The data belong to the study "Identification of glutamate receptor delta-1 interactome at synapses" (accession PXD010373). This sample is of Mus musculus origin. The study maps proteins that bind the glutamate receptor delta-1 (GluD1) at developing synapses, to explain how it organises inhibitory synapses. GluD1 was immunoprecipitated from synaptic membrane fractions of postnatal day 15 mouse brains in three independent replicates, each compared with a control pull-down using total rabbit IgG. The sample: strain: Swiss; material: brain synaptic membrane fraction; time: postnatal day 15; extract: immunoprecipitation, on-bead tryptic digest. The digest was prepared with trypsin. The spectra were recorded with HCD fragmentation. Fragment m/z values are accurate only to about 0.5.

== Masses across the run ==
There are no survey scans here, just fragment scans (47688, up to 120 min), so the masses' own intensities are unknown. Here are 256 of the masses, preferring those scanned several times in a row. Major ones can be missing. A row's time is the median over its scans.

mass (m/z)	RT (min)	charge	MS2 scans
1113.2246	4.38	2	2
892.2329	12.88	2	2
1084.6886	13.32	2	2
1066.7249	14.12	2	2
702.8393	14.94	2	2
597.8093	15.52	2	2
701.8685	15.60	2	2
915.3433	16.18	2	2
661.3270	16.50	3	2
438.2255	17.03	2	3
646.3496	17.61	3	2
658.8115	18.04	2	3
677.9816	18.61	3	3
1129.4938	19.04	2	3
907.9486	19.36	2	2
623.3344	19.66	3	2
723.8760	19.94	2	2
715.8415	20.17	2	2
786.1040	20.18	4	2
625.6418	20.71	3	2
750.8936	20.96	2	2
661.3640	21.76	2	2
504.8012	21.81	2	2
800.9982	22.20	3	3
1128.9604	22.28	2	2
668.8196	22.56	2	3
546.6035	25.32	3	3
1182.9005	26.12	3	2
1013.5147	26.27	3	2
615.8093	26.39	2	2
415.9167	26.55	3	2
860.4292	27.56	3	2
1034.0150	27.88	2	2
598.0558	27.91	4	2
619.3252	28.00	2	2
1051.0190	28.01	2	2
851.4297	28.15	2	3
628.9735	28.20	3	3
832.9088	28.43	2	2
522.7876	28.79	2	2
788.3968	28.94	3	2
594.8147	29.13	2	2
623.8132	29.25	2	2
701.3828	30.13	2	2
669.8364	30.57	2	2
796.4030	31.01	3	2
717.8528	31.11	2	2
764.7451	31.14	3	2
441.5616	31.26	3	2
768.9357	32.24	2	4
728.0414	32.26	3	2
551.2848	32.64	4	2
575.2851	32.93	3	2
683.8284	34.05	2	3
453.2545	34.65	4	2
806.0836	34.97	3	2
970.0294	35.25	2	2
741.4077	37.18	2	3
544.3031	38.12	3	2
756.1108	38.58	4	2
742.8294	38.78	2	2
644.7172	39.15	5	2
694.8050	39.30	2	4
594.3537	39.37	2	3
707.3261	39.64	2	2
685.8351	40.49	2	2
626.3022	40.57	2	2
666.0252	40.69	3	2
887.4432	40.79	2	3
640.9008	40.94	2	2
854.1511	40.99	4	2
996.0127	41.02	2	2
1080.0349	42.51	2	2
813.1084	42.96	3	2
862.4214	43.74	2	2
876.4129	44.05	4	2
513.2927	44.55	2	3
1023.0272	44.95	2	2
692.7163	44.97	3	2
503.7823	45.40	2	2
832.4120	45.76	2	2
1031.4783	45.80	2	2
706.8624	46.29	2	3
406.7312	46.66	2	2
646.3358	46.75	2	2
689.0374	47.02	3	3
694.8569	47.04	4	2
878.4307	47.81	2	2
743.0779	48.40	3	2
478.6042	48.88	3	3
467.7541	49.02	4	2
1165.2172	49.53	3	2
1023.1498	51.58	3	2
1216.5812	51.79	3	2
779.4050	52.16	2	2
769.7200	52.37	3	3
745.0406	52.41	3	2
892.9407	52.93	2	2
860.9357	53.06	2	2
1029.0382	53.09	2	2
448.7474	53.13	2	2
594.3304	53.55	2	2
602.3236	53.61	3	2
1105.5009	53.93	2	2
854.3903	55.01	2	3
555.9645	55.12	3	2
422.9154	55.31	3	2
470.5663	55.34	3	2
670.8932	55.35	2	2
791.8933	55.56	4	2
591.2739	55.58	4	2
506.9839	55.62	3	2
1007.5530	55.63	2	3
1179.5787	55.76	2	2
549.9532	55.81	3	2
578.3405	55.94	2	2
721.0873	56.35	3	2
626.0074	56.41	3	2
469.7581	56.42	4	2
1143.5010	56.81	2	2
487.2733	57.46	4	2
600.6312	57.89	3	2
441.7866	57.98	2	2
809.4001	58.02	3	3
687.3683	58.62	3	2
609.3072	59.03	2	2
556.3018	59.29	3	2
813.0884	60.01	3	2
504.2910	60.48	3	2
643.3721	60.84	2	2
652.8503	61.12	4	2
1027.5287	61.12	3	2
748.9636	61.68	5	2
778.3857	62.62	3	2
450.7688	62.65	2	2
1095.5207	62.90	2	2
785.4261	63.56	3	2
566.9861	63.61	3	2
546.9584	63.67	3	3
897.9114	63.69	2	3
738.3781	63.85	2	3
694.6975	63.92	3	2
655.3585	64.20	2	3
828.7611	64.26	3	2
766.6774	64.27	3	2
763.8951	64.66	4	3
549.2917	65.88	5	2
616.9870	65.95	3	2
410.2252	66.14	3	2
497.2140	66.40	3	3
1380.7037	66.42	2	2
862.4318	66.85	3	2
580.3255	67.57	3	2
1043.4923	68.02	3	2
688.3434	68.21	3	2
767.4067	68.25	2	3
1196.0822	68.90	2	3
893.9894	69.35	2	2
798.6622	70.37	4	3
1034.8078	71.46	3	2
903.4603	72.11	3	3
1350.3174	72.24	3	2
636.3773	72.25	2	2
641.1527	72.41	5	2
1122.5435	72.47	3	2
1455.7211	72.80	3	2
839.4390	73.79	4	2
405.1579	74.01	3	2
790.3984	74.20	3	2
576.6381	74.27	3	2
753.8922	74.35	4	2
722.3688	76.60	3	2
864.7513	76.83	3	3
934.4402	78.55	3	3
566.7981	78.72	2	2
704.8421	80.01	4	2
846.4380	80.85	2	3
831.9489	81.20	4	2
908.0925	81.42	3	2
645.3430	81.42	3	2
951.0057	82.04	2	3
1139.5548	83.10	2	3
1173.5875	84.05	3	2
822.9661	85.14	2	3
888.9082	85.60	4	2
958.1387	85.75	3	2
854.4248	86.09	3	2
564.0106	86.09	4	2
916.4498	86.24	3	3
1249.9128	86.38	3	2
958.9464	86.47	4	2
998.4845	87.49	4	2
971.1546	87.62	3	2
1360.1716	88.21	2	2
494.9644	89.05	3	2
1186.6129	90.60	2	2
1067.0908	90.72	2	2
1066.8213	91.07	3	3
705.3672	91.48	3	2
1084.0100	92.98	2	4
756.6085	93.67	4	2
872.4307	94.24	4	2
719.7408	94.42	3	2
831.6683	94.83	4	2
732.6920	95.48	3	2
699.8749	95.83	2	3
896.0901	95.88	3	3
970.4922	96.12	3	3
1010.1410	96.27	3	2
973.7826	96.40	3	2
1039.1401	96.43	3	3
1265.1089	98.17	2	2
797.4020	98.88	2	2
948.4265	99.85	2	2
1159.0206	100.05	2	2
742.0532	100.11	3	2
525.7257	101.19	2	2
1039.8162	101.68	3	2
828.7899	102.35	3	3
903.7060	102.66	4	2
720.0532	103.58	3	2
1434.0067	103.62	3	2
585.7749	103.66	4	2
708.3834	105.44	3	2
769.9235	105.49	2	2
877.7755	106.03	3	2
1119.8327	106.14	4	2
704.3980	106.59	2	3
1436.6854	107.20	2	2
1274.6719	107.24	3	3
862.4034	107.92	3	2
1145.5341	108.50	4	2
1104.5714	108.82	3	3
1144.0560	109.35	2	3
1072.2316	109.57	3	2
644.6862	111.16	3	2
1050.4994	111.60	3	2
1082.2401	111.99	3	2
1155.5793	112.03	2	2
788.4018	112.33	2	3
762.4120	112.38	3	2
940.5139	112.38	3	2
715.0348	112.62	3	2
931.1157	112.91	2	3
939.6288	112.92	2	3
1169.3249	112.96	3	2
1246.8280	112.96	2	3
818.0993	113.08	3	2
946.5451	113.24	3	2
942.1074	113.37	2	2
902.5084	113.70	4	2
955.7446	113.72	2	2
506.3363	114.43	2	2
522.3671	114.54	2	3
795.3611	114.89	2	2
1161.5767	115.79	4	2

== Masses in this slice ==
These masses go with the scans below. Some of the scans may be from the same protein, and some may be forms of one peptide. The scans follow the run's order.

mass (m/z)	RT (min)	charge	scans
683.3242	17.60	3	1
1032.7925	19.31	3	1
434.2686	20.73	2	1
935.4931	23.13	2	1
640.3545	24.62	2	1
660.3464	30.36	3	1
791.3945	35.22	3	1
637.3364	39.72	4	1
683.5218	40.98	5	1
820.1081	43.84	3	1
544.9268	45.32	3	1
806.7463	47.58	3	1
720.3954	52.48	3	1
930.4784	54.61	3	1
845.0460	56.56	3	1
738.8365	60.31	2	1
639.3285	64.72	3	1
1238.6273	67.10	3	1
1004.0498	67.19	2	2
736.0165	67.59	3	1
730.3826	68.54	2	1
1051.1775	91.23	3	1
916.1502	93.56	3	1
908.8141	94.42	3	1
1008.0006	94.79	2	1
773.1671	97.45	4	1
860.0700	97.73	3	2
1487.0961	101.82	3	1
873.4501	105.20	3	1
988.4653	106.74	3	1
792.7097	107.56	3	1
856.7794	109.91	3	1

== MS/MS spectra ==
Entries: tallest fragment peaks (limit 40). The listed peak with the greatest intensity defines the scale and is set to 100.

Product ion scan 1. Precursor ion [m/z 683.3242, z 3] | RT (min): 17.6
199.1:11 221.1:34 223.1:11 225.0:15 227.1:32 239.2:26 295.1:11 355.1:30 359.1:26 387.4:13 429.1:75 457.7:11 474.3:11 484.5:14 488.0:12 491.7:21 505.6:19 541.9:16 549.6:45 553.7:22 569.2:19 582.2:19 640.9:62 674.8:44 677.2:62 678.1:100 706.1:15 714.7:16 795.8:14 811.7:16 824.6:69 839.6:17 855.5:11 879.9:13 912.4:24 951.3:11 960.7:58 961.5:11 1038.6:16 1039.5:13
Peptide: KPNSGQNFHSDTDYRGPK
Match confidence: 90%
Identified fragments: 227.1: y2-NH3 | 505.6: b9++ | 549.6: b10++ | 640.9: y17+++ | 677.2: prec-H2O+++ | 706.1: b13-H2O++ | 714.7: b13++ | 811.7: y14++ | 912.4: y16++ | 951.3: y8 or b17++ | 960.7: y17++ | 1038.6: y9 | 1039.5: y9 M+1

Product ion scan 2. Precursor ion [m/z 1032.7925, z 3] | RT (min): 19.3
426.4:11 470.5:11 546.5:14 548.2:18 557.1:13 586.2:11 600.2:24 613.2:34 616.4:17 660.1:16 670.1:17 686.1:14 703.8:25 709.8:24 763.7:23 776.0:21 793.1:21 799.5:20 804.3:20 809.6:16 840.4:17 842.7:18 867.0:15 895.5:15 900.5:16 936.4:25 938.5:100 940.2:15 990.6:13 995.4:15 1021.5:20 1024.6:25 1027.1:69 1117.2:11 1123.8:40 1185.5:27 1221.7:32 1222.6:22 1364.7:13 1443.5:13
Peptide: (ac)-AEQGAGGDGHRGGDGATHSDPASDGYKVQEK
Match confidence: 60%
Identified fragments: 426.4: y7++ | 613.2: b7 | 867.0: y16++ or y26+++ | 895.5: y17++ | 938.5: b20++ | 995.4: y30+++ | 1027.1: prec-H2O+++ | 1123.8: b24++ | 1185.5: y23++ | 1221.7: y11 | 1222.6: y11 M+1 | 1364.7: b15

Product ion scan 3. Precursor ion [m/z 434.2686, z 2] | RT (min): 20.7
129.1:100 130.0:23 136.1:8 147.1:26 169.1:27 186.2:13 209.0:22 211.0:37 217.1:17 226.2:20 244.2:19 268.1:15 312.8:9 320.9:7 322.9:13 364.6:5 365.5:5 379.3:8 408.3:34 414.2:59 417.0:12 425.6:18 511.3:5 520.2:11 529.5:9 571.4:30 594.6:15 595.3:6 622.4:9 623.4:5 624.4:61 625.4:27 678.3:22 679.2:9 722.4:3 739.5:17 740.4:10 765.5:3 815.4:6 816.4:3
Peptide: KDPLPAVK
Match confidence: 99%
Identified fragments: 129.1: y1-H2O | 147.1: y1 | 226.2: b2-H2O | 244.2: b2 | 312.8: y6++ | 414.2: y4 | 622.4: b6 | 624.4: y6 | 625.4: y6 M+1 | 722.4: y7-NH3 | 739.5: y7 | 740.4: y7 M+1

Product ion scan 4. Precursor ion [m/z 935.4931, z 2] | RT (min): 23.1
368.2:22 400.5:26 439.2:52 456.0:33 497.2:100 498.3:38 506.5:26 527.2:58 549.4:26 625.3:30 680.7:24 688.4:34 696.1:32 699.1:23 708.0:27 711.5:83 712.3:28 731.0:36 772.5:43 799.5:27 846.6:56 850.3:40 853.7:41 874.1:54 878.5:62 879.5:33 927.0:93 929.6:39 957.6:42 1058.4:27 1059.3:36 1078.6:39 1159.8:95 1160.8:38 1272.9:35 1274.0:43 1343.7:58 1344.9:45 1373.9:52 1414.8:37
Peptide: AGAQGAAAITTSGSTKPPGAR
Match confidence: 90%
Identified fragments: 368.2: b5-NH3 | 400.5: y4 | 439.2: b6-NH3 | 456.0: b6 | 497.2: y5 | 498.3: y5 M+1 | 527.2: b7 | 625.3: y6 | 699.1: y15-H2O++ | 708.0: y15++ | 711.5: b9 | 957.6: y10 | 1058.4: y11 | 1159.8: y12 | 1160.8: y12 M+1 | 1272.9: y13 | 1343.7: y14 | 1373.9: b16 | 1414.8: y15

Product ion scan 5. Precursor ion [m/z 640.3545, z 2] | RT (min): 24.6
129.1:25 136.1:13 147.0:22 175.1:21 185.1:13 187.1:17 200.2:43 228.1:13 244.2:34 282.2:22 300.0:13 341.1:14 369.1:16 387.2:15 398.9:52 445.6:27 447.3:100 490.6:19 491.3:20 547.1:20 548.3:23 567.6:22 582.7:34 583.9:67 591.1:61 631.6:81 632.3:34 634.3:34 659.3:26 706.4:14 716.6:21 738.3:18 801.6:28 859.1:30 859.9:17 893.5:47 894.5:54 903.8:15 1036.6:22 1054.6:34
Peptide: VSLSPHSTLNPK
Match confidence: 99%
Identified fragments: 129.1: y1-H2O | 147.0: y1 | 187.1: b2 | 244.2: y2 | 282.2: b3-H2O | 300.0: b3 | 341.1: y3-NH3 | 369.1: b4-H2O | 387.2: b4 | 398.9: y7++ | 447.3: y8++ | 490.6: y9++ | 567.6: b11++ | 591.1: y11++ | 631.6: prec-H2O++ | 632.3: prec-NH3++ | 659.3: y6 | 893.5: y8 | 1036.6: b10

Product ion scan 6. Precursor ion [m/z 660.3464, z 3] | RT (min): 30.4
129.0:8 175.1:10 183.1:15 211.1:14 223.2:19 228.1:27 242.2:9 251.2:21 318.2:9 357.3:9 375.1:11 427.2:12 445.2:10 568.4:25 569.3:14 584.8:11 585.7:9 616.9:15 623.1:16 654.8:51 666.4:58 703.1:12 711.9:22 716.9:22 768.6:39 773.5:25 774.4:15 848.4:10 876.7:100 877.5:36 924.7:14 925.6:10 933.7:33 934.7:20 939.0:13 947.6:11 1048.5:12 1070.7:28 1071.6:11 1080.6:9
Peptide: LNSELQQQLKEVHQER
Match confidence: 90%
Identified fragments: 175.1: y1 | 211.1: b2-NH3 | 228.1: b2 | 427.2: b4-NH3 | 584.8: y14+++ | 654.8: prec-H2O+++ | 703.1: y11-H2O++ | 711.9: y11++ | 768.6: y12++ | 876.7: y14++ | 924.7: y15-H2O++ | 933.7: y15++

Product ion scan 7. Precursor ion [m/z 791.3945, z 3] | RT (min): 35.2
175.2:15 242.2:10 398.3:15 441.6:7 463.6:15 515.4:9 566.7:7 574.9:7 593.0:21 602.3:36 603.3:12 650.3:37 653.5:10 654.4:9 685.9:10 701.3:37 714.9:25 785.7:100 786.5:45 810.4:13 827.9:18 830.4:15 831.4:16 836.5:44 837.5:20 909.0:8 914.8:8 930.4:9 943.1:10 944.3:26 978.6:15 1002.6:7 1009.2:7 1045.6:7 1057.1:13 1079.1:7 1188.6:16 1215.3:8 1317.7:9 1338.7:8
Peptide: LQRPKEESSEDENEVSNILR
Match confidence: 99%
Identified fragments: 175.2: y1 | 242.2: b2 | 398.3: b3 | 441.6: b7++ | 515.4: y4 | 593.0: b10++ | 602.3: y5 | 603.3: y5 M+1 | 650.3: b11++ | 701.3: y6 | 714.9: b12++ | 785.7: prec-H2O+++ | 830.4: y7 | 836.5: b14++ | 930.4: y16-H2O++ | 1057.1: y18-H2O++ | 1188.6: y10 | 1317.7: y11

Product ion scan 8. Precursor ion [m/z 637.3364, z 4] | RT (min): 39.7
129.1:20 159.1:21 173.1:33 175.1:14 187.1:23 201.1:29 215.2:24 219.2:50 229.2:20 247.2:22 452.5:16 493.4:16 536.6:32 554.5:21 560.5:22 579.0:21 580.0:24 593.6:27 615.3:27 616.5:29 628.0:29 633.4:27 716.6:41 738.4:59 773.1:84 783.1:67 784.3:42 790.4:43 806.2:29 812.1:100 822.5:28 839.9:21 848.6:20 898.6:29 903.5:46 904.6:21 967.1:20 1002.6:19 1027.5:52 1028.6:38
Peptide: LSNADIHGVHSENGLVLSEELGKK
Match confidence: 90%
Identified fragments: 129.1: y1-H2O | 173.1: a2 | 201.1: b2 | 452.5: y8++ | 716.6: b14++ | 773.1: b15++ | 783.1: y22+++ | 790.4: y7 | 822.5: b16++ | 898.6: y17++ | 903.5: y8 | 904.6: y8 M+1 | 967.1: y18++ | 1002.6: y9 | 1027.5: b10-NH3 | 1028.6: b10-NH3 M+1

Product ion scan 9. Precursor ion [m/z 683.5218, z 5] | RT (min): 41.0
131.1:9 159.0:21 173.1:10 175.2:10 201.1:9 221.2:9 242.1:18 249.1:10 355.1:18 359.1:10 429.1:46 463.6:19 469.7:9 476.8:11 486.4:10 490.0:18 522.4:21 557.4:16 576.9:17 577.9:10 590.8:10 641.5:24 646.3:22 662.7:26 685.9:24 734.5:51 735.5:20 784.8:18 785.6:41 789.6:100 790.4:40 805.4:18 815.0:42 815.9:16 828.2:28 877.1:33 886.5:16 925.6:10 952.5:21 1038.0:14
Peptide: ASTPYNHHGSRDSGPPPSTVSEAEFEEIMKR
Match confidence: 90%
Identified fragments: 131.1: a2 | 159.0: b2 | 175.2: y1 | 242.1: b3-H2O | 476.8: y7++ | 522.4: b15+++ | 576.9: y9++ | 641.5: y10++ | 734.5: b14++ or y12++ | 784.8: y13++ | 805.4: y6 | 877.1: y15++ | 925.6: y16++ | 952.5: y7

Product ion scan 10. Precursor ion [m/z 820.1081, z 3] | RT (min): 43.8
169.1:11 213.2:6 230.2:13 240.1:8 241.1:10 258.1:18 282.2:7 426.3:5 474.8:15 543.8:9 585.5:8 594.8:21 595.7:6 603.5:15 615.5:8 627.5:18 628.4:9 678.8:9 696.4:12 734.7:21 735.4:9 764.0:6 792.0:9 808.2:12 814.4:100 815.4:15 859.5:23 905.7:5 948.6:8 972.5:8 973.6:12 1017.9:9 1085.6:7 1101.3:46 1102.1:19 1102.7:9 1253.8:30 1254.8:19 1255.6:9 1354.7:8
Peptide: QEPAPKPNNKTPAILYTYSGLR
Match confidence: 90%
Identified fragments: 230.2: a2 | 240.1: b2-H2O | 241.1: b2-NH3 | 258.1: b2 | 426.3: b4 | 543.8: y9++ or b10-H2O++ | 603.5: b11++ or y16+++ | 627.5: y11++ | 696.4: y6 | 734.7: y20+++ | 814.4: prec-H2O+++ | 859.5: y7 | 948.6: a9 | 972.5: y8 | 1085.6: y9 | 1101.3: y20++ | 1253.8: y11 | 1254.8: y11 M+1 | 1354.7: y12

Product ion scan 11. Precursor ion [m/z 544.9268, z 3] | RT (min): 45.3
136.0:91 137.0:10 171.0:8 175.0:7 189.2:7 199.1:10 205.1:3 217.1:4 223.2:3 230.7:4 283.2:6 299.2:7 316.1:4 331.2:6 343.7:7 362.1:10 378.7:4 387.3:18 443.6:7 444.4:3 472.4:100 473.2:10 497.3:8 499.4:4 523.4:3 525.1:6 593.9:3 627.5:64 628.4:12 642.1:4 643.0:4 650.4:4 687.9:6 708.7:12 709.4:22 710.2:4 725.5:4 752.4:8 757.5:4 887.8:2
Peptide: ESYYFGLSPEERR
Match confidence: 99%
Identified fragments: 136.0: imm. Y | 175.0: y1 | 189.2: a2 | 199.1: b2-H2O | 217.1: b2 | 230.7: y3++ | 331.2: y2 | 343.7: y5++ | 362.1: b3-H2O | 387.3: y6++ | 472.4: y8++ | 525.1: b4-H2O | 627.5: y10++ | 708.7: y11++ | 752.4: y12++

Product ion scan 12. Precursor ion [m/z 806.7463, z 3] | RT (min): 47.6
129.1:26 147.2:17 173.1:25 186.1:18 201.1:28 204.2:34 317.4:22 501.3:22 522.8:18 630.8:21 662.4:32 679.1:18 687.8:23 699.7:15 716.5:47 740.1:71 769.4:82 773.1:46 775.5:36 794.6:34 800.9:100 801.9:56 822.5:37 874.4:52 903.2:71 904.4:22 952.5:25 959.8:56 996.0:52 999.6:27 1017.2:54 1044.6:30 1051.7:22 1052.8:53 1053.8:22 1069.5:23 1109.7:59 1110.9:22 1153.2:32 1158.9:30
Against scan 8, the neutral mass is about 128.10 Da lighter. The peaks in common include that scan's b2, b14++, b15++ and b16++. Moved by the same mass, divided by the ion's charge: that scan's y7 to 662.4 (y6 here), y8 to 775.5 (y7 here), y9 to 874.4 (y8 here), y18++ to 903.2 (y17++ here), y22+++ to 740.1 (y21+++ here).
Peptide: LSNADIHGVHSENGLVLSEELGK
Match confidence: 99%
Identified fragments: 129.1: y1-H2O | 147.2: y1 | 173.1: a2 | 186.1: y2-H2O | 201.1: b2 | 204.2: y2 | 317.4: y3 | 501.3: b5 | 522.8: b10++ or y10++ | 630.8: b12++ | 662.4: y6 | 687.8: y13++ or b13++ | 716.5: b14++ | 740.1: y21+++ | 769.4: y22+++ | 773.1: b15++ | 775.5: y7 | 800.9: prec-H2O+++ | 822.5: b16++ | 874.4: y8 | 903.2: y17++ | 959.8: y18++ | 1017.2: y19++ | 1044.6: y10 | 1051.7: b20++ | 1052.8: y20++ | 1109.7: y21++ | 1153.2: y22++

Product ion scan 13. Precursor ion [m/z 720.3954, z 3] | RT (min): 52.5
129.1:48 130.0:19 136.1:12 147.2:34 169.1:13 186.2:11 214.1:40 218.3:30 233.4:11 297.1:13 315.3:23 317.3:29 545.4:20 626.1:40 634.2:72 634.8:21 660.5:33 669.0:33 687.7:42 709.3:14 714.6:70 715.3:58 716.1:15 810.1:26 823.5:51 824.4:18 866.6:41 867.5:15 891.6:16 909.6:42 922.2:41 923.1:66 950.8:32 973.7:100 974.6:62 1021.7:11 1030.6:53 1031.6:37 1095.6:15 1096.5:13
Peptide: no reliable match

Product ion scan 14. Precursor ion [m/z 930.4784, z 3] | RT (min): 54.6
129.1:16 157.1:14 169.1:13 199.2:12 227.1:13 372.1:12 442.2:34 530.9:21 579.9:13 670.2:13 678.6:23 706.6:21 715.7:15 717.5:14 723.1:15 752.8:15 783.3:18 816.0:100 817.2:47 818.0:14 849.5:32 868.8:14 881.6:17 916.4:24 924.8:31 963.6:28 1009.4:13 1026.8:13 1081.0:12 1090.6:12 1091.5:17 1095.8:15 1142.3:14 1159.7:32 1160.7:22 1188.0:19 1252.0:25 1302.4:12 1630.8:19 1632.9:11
Peptide: TSVKDVADFPVPTQDVTTADDKQALK
Match confidence: 90%
Identified fragments: 129.1: y1-H2O | 442.2: y4-NH3 | 530.9: b10++ or b5 | 670.2: b13-H2O++ | 816.0: y15++ | 924.8: prec-H2O+++ | 1081.0: y20++ | 1090.6: y10 | 1142.3: b11-NH3 | 1159.7: b11 | 1160.7: b11 M+1 | 1188.0: y22++ | 1252.0: y23++ | 1630.8: y15

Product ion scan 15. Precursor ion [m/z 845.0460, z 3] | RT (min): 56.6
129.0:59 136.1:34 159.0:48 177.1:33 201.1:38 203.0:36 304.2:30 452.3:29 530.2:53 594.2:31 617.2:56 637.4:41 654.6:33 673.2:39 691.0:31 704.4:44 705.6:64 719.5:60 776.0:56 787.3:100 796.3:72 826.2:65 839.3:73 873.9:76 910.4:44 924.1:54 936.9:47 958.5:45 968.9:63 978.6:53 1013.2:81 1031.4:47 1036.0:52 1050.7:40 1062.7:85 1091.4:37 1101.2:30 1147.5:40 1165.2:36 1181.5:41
Peptide: AEDFDHVSRESYYFGLSPEER
Match confidence: 99%
Identified fragments: 136.1: imm. Y | 201.1: b2 | 304.2: y2 | 530.2: y4 | 594.2: b10++ | 617.2: y5 | 637.4: b11++ | 691.0: y17+++ | 787.3: y7 | 839.3: prec-H2O+++ | 873.9: b14++ | 910.4: y15++ | 978.6: y16++ | 1036.0: y17++ | 1050.7: b18++

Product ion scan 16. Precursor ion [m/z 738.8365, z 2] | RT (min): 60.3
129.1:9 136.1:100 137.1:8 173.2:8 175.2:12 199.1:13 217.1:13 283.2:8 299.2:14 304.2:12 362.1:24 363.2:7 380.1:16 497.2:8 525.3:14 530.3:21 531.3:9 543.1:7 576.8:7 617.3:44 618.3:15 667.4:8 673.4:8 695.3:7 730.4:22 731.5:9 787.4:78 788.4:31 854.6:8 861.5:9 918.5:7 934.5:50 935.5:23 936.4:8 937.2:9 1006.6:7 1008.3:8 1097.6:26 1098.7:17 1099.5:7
Against scan 15, the neutral mass is about 1056.46 Da lighter. Recurring here: scan 15's y2, y4, y5 and y7.
Peptide: ESYYFGLSPEER
Match confidence: 99%
Identified fragments: 136.1: imm. Y | 175.2: y1 | 199.1: b2-H2O | 217.1: b2 | 304.2: y2 | 362.1: b3-H2O | 380.1: b3 | 525.3: b4-H2O | 530.3: y4 | 531.3: y4 M+1 | 543.1: b4 | 617.3: y5 | 618.3: y5 M+1 | 673.4: b5-NH3 | 730.4: y6 | 731.5: y6 M+1 | 787.4: y7 | 788.4: y7 M+1 | 934.5: y8 | 935.5: y8 M+1 | 1097.6: y9 | 1098.7: y9 M+1

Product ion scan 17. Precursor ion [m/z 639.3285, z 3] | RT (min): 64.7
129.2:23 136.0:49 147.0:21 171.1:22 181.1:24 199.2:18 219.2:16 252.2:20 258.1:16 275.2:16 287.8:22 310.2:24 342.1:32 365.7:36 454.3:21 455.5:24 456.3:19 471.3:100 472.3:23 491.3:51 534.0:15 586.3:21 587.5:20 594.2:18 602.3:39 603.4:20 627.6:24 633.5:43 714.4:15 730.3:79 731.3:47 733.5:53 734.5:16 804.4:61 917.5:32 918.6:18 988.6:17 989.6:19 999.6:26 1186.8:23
Peptide: HGFPYQPTALAFDPVQK
Match confidence: 99%
Identified fragments: 136.0: imm. Y | 147.0: y1 | 258.1: y2-NH3 | 275.2: y2 | 342.1: b3 | 365.7: b6++ | 454.3: y4-NH3 | 471.3: y4 | 472.3: y4 M+1 | 491.3: b9-H2O++ | 586.3: y5 | 594.2: y11++ | 602.3: b5 | 603.4: b5 M+1 | 633.5: prec-H2O+++ | 714.4: b13-H2O++ | 730.3: b6 | 731.3: b6 M+1 | 733.5: y6 | 734.5: y6 M+1 | 804.4: y7 | 917.5: y8 | 918.6: y8 M+1 | 988.6: y9 | 1186.8: y11

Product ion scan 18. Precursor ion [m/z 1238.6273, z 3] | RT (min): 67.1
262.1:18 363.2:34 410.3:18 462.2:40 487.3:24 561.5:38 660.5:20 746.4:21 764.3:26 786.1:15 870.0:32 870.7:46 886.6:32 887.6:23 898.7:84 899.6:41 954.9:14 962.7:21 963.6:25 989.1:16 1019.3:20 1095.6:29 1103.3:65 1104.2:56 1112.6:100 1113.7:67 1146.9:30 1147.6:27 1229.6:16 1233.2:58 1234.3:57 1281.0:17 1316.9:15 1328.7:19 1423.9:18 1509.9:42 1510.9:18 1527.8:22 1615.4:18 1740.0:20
Peptide: AKEGTPGLQDSPVAASPALQGPDPTSEPEPEVVVTSR
Match confidence: 90%
Identified fragments: 262.1: y2 | 363.2: y3 | 462.2: y4 | 487.3: b5 | 561.5: y5 | 660.5: y6 | 764.3: y14++ | 870.0: y16++ | 886.6: y8 | 887.6: y8 M+1 | 898.7: y17++ | 962.7: y18++ | 1019.3: y19++ | 1095.6: y10-NH3 | 1103.3: y21++ | 1112.6: y10 | 1113.7: y10 M+1 | 1146.9: y22++ | 1281.0: b13 | 1328.7: y12 | 1509.9: b16 | 1510.9: b16 M+1 | 1527.8: b31++

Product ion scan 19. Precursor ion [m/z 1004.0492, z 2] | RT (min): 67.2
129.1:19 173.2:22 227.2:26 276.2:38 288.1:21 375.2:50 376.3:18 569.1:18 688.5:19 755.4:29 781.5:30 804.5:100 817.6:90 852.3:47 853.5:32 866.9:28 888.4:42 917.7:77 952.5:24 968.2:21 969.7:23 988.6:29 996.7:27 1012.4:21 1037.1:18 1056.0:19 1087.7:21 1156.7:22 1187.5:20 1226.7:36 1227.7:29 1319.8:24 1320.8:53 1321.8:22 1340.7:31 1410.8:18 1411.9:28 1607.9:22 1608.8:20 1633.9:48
Peptide: FKVPSEPSALVPELSPGPR
Match confidence: 90%
Identified fragments: 276.2: b2 | 375.2: b3 | 376.3: b3 M+1 | 688.5: b6 | 755.4: y7 | 852.3: y8 | 853.5: y8 M+1 | 866.9: y17++ | 1319.8: y13

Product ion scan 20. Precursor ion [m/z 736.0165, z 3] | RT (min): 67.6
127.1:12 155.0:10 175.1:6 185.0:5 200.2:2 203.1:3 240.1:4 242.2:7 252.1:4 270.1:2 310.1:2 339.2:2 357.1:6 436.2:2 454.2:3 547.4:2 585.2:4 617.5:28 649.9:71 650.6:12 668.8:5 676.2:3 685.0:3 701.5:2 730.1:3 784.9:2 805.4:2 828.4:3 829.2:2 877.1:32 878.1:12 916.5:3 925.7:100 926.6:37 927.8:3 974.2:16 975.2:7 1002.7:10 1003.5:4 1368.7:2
Compared with scan 9, the neutral mass is about 1207.54 Da lighter. The peaks in common include scan 9's y6, y13++, y15++ and y16++.
Peptide: DSGPPPSTVSEAEFEEIMKR
Match confidence: 99%
Identified fragments: 185.0: b2-H2O | 203.1: b2 | 242.2: b3-H2O | 357.1: b4 | 436.2: b5-H2O | 454.2: b5 | 547.4: y4 | 585.2: y15+++ | 617.5: y16+++ | 649.9: y17+++ | 668.8: y18+++ | 685.0: y11++ | 701.5: b14++ | 730.1: prec-H2O+++ | 784.9: y13++ | 805.4: y6 | 828.4: y14++ | 877.1: y15++ | 916.5: y16-H2O++ | 925.7: y16++ | 974.2: y17++ | 1002.7: y18++ | 1368.7: y11

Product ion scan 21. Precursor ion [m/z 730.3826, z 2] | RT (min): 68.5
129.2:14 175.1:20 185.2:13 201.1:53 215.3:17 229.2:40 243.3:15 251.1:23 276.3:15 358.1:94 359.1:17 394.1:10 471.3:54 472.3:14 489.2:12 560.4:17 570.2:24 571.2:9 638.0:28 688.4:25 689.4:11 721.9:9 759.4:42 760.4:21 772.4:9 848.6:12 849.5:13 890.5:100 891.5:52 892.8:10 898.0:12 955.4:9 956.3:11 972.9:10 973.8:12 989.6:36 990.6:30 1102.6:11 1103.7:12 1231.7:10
Peptide: DIELVMAQANVTR
Match confidence: 99%
Identified fragments: 175.1: y1 | 201.1: a2 | 229.2: b2 | 276.3: y2 | 358.1: b3 | 359.1: b3 M+1 | 471.3: b4 | 472.3: b4 M+1 | 489.2: y4 | 560.4: y5 | 570.2: b5 | 571.2: b5 M+1 | 688.4: y6 | 689.4: y6 M+1 | 759.4: y7 | 760.4: y7 M+1 | 772.4: b7 | 890.5: y8 | 891.5: y8 M+1 | 989.6: y9 | 1102.6: y10 | 1231.7: y11

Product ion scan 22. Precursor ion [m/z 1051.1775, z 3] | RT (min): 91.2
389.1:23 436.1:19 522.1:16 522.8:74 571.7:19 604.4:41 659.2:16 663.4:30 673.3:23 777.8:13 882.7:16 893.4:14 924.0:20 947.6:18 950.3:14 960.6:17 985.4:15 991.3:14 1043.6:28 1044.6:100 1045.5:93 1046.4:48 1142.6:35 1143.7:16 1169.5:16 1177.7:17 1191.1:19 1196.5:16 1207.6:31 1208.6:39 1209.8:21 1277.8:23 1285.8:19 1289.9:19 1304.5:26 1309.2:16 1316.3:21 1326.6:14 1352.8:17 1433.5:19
Peptide: RATLDEEDLVDSLSEGDVYPNGLQVNFR
Match confidence: 90%
Identified fragments: 604.4: y10++ | 663.4: y5 | 947.6: y8 | 1043.6: b9 | 1044.6: y9 | 1142.6: b10 | 1143.7: b10 M+1 | 1169.5: y21++ | 1207.6: y10 | 1309.2: b24++ | 1326.6: b12-H2O

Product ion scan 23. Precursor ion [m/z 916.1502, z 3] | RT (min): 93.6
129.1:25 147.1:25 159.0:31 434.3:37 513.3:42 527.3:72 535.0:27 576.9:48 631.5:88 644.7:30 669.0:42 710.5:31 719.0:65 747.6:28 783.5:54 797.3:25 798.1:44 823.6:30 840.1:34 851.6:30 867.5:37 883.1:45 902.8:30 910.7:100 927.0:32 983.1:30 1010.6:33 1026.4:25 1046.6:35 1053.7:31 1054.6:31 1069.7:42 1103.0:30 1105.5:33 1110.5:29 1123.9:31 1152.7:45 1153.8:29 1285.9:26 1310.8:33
Peptide: RLENPQEWVGQVEISALSLMYRK
Match confidence: 99%
Identified fragments: 129.1: y1-H2O or a1 | 147.1: y1 | 159.0: imm. W | 434.3: b7++ | 513.3: b4 | 527.3: b8++ | 535.0: y9++ | 576.9: b9++ | 710.5: y5 | 719.0: b12++ | 783.5: b13++ | 797.3: y6 | 798.1: y14++ | 840.1: b14++ | 867.5: b7 | 910.7: y7 | 1053.7: b8 | 1152.7: b9 | 1153.8: b9 M+1 | 1310.8: y11

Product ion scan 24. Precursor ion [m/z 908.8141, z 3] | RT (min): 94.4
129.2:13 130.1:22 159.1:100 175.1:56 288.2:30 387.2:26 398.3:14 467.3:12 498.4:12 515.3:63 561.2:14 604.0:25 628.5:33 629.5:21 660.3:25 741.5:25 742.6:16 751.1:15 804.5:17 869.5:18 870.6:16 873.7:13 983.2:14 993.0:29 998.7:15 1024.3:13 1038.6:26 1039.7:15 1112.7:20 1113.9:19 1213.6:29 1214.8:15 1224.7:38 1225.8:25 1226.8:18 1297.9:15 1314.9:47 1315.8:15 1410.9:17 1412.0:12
Peptide: RAAVYVGSFSWWTTDQQLIQVIR
Match confidence: 99%
Identified fragments: 129.2: a1 | 159.1: imm. W | 175.1: y1 | 288.2: y2 | 387.2: y3 | 398.3: b4 | 498.4: y4-NH3 | 515.3: y4 | 561.2: b5 | 604.0: b11-H2O++ | 628.5: y5 | 660.3: b6 | 741.5: y6 | 751.1: y12++ | 804.5: b8 | 869.5: y7 | 1024.3: y17-H2O++ | 1038.6: b10 | 1039.7: b10 M+1 | 1112.7: y9 | 1213.6: y10 or y20++ | 1224.7: b11 | 1225.8: b11 M+1 | 1314.9: y11 | 1315.8: y11 M+1 | 1410.9: b12 | 1412.0: b12 M+1

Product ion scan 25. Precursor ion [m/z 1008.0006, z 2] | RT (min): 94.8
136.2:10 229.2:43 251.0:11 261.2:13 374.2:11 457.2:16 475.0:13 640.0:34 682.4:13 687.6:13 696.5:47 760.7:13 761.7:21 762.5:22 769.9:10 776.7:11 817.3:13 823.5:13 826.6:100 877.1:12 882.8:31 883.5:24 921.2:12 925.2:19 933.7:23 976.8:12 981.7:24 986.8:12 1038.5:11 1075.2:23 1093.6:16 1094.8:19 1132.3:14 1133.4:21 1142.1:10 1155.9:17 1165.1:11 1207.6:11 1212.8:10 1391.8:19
Peptide: ALKDNHSDIVNAIMELTM
Match confidence: 90%
Identified fragments: 251.0: y2 | 640.0: b12++ | 696.5: b13++ | 826.6: b15++ | 882.8: b16++ | 933.7: b17++ | 1093.6: b10 | 1207.6: b11 | 1391.8: b13

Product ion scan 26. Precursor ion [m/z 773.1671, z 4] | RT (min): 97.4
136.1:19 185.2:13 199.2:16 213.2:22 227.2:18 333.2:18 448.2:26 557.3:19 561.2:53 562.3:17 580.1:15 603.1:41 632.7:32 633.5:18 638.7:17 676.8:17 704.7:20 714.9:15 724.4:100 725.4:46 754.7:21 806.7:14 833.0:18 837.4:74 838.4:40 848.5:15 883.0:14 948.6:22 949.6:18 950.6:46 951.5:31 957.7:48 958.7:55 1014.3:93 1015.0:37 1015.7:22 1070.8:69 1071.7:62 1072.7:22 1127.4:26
Peptide: VLADIRADKDQASDGLSSALLILYLDSAR
Match confidence: 90%
Identified fragments: 136.1: imm. Y | 185.2: a2 | 213.2: b2 | 333.2: y3 | 448.2: y4 | 557.3: b16+++ | 561.2: y5 | 562.3: y5 M+1 | 638.7: b19+++ | 724.4: y6 | 725.4: y6 M+1 | 837.4: y7 | 838.4: y7 M+1 | 948.6: b19-H2O++ | 950.6: y8 | 951.5: y8 M+1 | 957.7: b19++ | 1014.3: b20++ | 1070.8: b21++ | 1127.4: b22++

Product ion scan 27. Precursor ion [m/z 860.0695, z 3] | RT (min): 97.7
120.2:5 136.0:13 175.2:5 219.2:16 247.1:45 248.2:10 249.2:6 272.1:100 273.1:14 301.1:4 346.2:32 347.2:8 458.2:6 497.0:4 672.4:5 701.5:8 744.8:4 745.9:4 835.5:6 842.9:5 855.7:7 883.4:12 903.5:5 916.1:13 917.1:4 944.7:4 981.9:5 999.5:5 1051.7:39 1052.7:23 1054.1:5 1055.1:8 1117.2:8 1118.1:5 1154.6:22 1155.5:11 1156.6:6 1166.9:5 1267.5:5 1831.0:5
Peptide: VFVMPNMDDVYIPIMHSAMDPR
Match confidence: 90%
Identified fragments: 120.2: imm. F | 136.0: imm. Y | 175.2: y1 | 219.2: a2 | 247.1: b2 | 272.1: y2 | 346.2: b3 | 701.5: y18+++ | 883.4: b15++ | 1051.7: y18++ | 1117.2: y19++ | 1154.6: y10 | 1155.5: y10 M+1 | 1166.9: y20++ | 1267.5: y11

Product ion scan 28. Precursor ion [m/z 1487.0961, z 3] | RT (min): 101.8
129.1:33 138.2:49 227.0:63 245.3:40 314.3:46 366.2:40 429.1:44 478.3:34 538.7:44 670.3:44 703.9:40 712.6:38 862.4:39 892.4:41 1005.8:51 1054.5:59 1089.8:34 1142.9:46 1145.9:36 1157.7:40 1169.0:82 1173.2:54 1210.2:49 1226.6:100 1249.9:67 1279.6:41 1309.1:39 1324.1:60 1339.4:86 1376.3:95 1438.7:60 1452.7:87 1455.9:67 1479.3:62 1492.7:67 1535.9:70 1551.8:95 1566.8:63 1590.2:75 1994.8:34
Peptide: no reliable match

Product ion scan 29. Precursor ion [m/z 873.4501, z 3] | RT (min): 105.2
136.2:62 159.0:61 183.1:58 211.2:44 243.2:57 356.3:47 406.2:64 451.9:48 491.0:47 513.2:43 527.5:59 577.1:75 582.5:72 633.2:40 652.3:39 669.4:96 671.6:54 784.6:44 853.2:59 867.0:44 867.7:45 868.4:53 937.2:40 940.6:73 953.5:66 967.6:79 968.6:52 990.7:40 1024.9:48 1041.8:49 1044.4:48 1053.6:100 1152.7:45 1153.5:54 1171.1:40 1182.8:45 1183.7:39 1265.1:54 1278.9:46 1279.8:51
Against scan 23, this peptide measures about 128.10 Da lighter. Recurring here: that scan's b4, b9 and b9++. Moved by the same mass: scan 23's y5 to 582.5 (y4 here), y6 to 669.4 (y5 here), y11 to 1182.8 (y10 here).
Peptide: RLENPQEWVGQVEISALSLMYR
Match confidence: 90%
Identified fragments: 136.2: imm. Y | 159.0: imm. W | 513.2: b4 | 527.5: b8++ or y9++ | 577.1: b9++ | 582.5: y4 | 669.4: y5 | 940.6: y8 | 1053.6: y9 or b8 | 1152.7: b9 | 1182.8: y10 | 1183.7: y10 M+1

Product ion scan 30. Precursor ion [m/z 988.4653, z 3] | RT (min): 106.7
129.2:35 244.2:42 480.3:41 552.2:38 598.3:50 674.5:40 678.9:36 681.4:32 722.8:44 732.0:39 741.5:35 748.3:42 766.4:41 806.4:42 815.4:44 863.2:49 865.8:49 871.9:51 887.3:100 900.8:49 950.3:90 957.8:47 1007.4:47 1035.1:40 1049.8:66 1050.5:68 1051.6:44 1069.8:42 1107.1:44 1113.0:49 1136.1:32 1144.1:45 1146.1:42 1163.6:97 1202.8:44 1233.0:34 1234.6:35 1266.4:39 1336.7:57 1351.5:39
Peptide: S(ph)SSISSIDKDSKEAITALYFMESFAR
Match confidence: 20%
Also possible: SSSISS(ph)IDKDSKEAITALYFMESFAR (15%); SSS(ph)ISSIDKDSKEAITALYFMESFAR (15%); SS(ph)SISSIDKDSKEAITALYFMESFAR (15%)
Too few site-determining ions to place the modification firmly.
Identified fragments under the best match: 244.2: b3-H3PO4 | 480.3: y4 | 722.8: b13++ | 741.5: y19+++ | 815.4: b15++ | 865.8: b16++ | 887.3: y7 | 900.8: b17++ | 957.8: b18++ | 1050.5: y8 | 1051.6: y8 M+1 | 1113.0: b20++ | 1163.6: y9 | 1234.6: y10

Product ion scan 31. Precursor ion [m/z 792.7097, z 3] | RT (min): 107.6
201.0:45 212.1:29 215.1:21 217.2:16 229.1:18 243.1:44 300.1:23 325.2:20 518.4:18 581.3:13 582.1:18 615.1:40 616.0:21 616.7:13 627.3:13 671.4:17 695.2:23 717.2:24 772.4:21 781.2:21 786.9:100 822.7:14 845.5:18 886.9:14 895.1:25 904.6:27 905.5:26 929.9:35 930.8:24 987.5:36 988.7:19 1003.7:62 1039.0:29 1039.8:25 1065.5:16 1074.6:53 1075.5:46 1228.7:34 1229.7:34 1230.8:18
Peptide: EVAAFAQFGSDLDAATQQLLSR plus a calcium ion in place of two protons (+37.947 Da), site not determined
Match confidence: 40%
Identified fragments: 201.0: a2 | 229.1: b2 | 300.1: b3 | 518.4: b5 | 627.3: y11++ | 695.2: b13++ | 717.2: b7 | 786.9: prec-H2O+++ | 845.5: y7 | 929.9: y17++ | 987.5: y9 | 988.7: y9 M+1 | 1003.7: y18++ | 1039.0: y19++ | 1065.5: y20-H2O++ | 1074.6: y20++

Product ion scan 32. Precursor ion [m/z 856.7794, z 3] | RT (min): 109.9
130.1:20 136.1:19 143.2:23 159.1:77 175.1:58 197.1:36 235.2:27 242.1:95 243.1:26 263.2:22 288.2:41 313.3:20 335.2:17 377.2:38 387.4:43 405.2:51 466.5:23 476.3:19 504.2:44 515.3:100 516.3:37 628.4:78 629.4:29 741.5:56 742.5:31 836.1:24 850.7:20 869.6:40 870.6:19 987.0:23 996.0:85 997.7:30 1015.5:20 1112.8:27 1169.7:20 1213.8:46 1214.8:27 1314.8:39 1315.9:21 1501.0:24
Compared with scan 24, this peptide measures about 156.10 Da lighter. Recurring here: scan 24's y2, y3, y4, y5, y6, y7, y9 and y11. Moved by the same mass: scan 24's b4 to 242.1 (b3 here), b5 to 405.2 (b4 here), b6 to 504.2 (b5 here).
Peptide: AAVYVGSFSWWTTDQQLIQVIR
Match confidence: 99%
Identified fragments: 136.1: imm. Y | 143.2: b2 | 159.1: imm. W | 175.1: y1 | 242.1: b3 | 288.2: y2 | 377.2: a4 | 387.4: y3 | 405.2: b4 | 476.3: a5 | 504.2: b5 | 515.3: y4 | 516.3: y4 M+1 | 628.4: y5 | 629.4: y5 M+1 | 741.5: y6 | 742.5: y6 M+1 | 850.7: b15++ | 869.6: y7 | 870.6: y7 M+1 | 997.7: y8 | 1112.8: y9 | 1213.8: y20++ or y10 | 1314.8: y11 | 1315.9: y11 M+1 | 1501.0: y12

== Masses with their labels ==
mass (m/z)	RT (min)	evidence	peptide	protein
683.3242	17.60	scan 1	KPNSGQNFHSDTDYRGPK	Otud4
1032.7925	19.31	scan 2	(ac)-AEQGAGGDGHRGGDGATHSDPASDGYKVQEK (uncertain)	Map7, if the peptide is right
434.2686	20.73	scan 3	KDPLPAVK	Map7
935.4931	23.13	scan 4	AGAQGAAAITTSGSTKPPGAR	Nacad
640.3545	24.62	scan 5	VSLSPHSTLNPK	Nacad
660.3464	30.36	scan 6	LNSELQQQLKEVHQER	Reps2
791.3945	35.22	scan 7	LQRPKEESSEDENEVSNILR	Otud4
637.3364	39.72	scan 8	LSNADIHGVHSENGLVLSEELGKK	Otud4
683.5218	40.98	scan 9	ASTPYNHHGSRDSGPPPSTVSEAEFEEIMKR	Cpsf7
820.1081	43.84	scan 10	QEPAPKPNNKTPAILYTYSGLR	Cpsf7
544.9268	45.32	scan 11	ESYYFGLSPEERR	Otud4
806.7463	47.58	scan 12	LSNADIHGVHSENGLVLSEELGK	Otud4
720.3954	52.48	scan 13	unknown	-
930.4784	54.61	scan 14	TSVKDVADFPVPTQDVTTADDKQALK	Reps2
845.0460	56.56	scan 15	AEDFDHVSRESYYFGLSPEER	Otud4
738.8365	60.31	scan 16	ESYYFGLSPEER	Otud4
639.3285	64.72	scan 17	HGFPYQPTALAFDPVQK	Stxbp5l
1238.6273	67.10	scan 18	AKEGTPGLQDSPVAASPALQGPDPTSEPEPEVVVTSR	Nacad
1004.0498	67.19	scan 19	FKVPSEPSALVPELSPGPR	Nacad
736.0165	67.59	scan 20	DSGPPPSTVSEAEFEEIMKR	Cpsf7
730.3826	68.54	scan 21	DIELVMAQANVTR	Nacad
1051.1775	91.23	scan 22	RATLDEEDLVDSLSEGDVYPNGLQVNFR	Ece1
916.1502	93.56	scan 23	RLENPQEWVGQVEISALSLMYRK	Otud4
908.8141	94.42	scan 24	RAAVYVGSFSWWTTDQQLIQVIR	Cpsf7
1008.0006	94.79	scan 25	ALKDNHSDIVNAIMELTM	Nacad
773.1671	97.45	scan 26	VLADIRADKDQASDGLSSALLILYLDSAR	Esyt2
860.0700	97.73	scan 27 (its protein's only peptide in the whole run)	VFVMPNMDDVYIPIMHSAMDPR	Tex2 (rests on one peptide)
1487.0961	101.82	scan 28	unknown	-
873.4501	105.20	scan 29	RLENPQEWVGQVEISALSLMYR	Otud4
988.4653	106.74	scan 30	S(ph)SSISSIDKDSKEAITALYFMESFAR (only a guess)	Stxbp5l, if the peptide is right
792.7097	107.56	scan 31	EVAAFAQFGSDLDAATQQLLSR with a calcium ion in place of two protons (+37.947 Da) (unlocalised) (only a guess)	Atp5f1a, if the peptide is right
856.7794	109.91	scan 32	AAVYVGSFSWWTTDQQLIQVIR	Cpsf7

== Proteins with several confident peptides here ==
- Scans 1, 7, 8, 11, 12, 15, 16, 23 and 29: 9 peptides of OTU domain-containing protein 4 (Otud4, B2RRE7). These scans cover residues 93-115, 299-322, 346-363, 426-447 and 1009-1028 of its 1107 residues.
- Scans 4, 5, 18, 19, 21 and 25: 6 peptides of NAC-alpha domain-containing protein 1 (Nacad, Q5SWP3). These scans cover residues 728-764, 1190-1210, 1213-1224, 1427-1445, 1469-1481 and 1487-1504 of its 1504 residues.
- Scans 6 and 14: 2 peptides of RalBP1-associated Eps domain-containing protein 2 (Reps2, Q80XA6). These scans cover residues 391-416 and 616-631 of its 647 residues.
- Scans 9, 10, 20, 24 and 32: 5 peptides of Cleavage and polyadenylation specificity factor subunit 7 (Cpsf7, Q8BTV2). These scans cover residues 57-78, 81-103 and 313-343 of its 471 residues.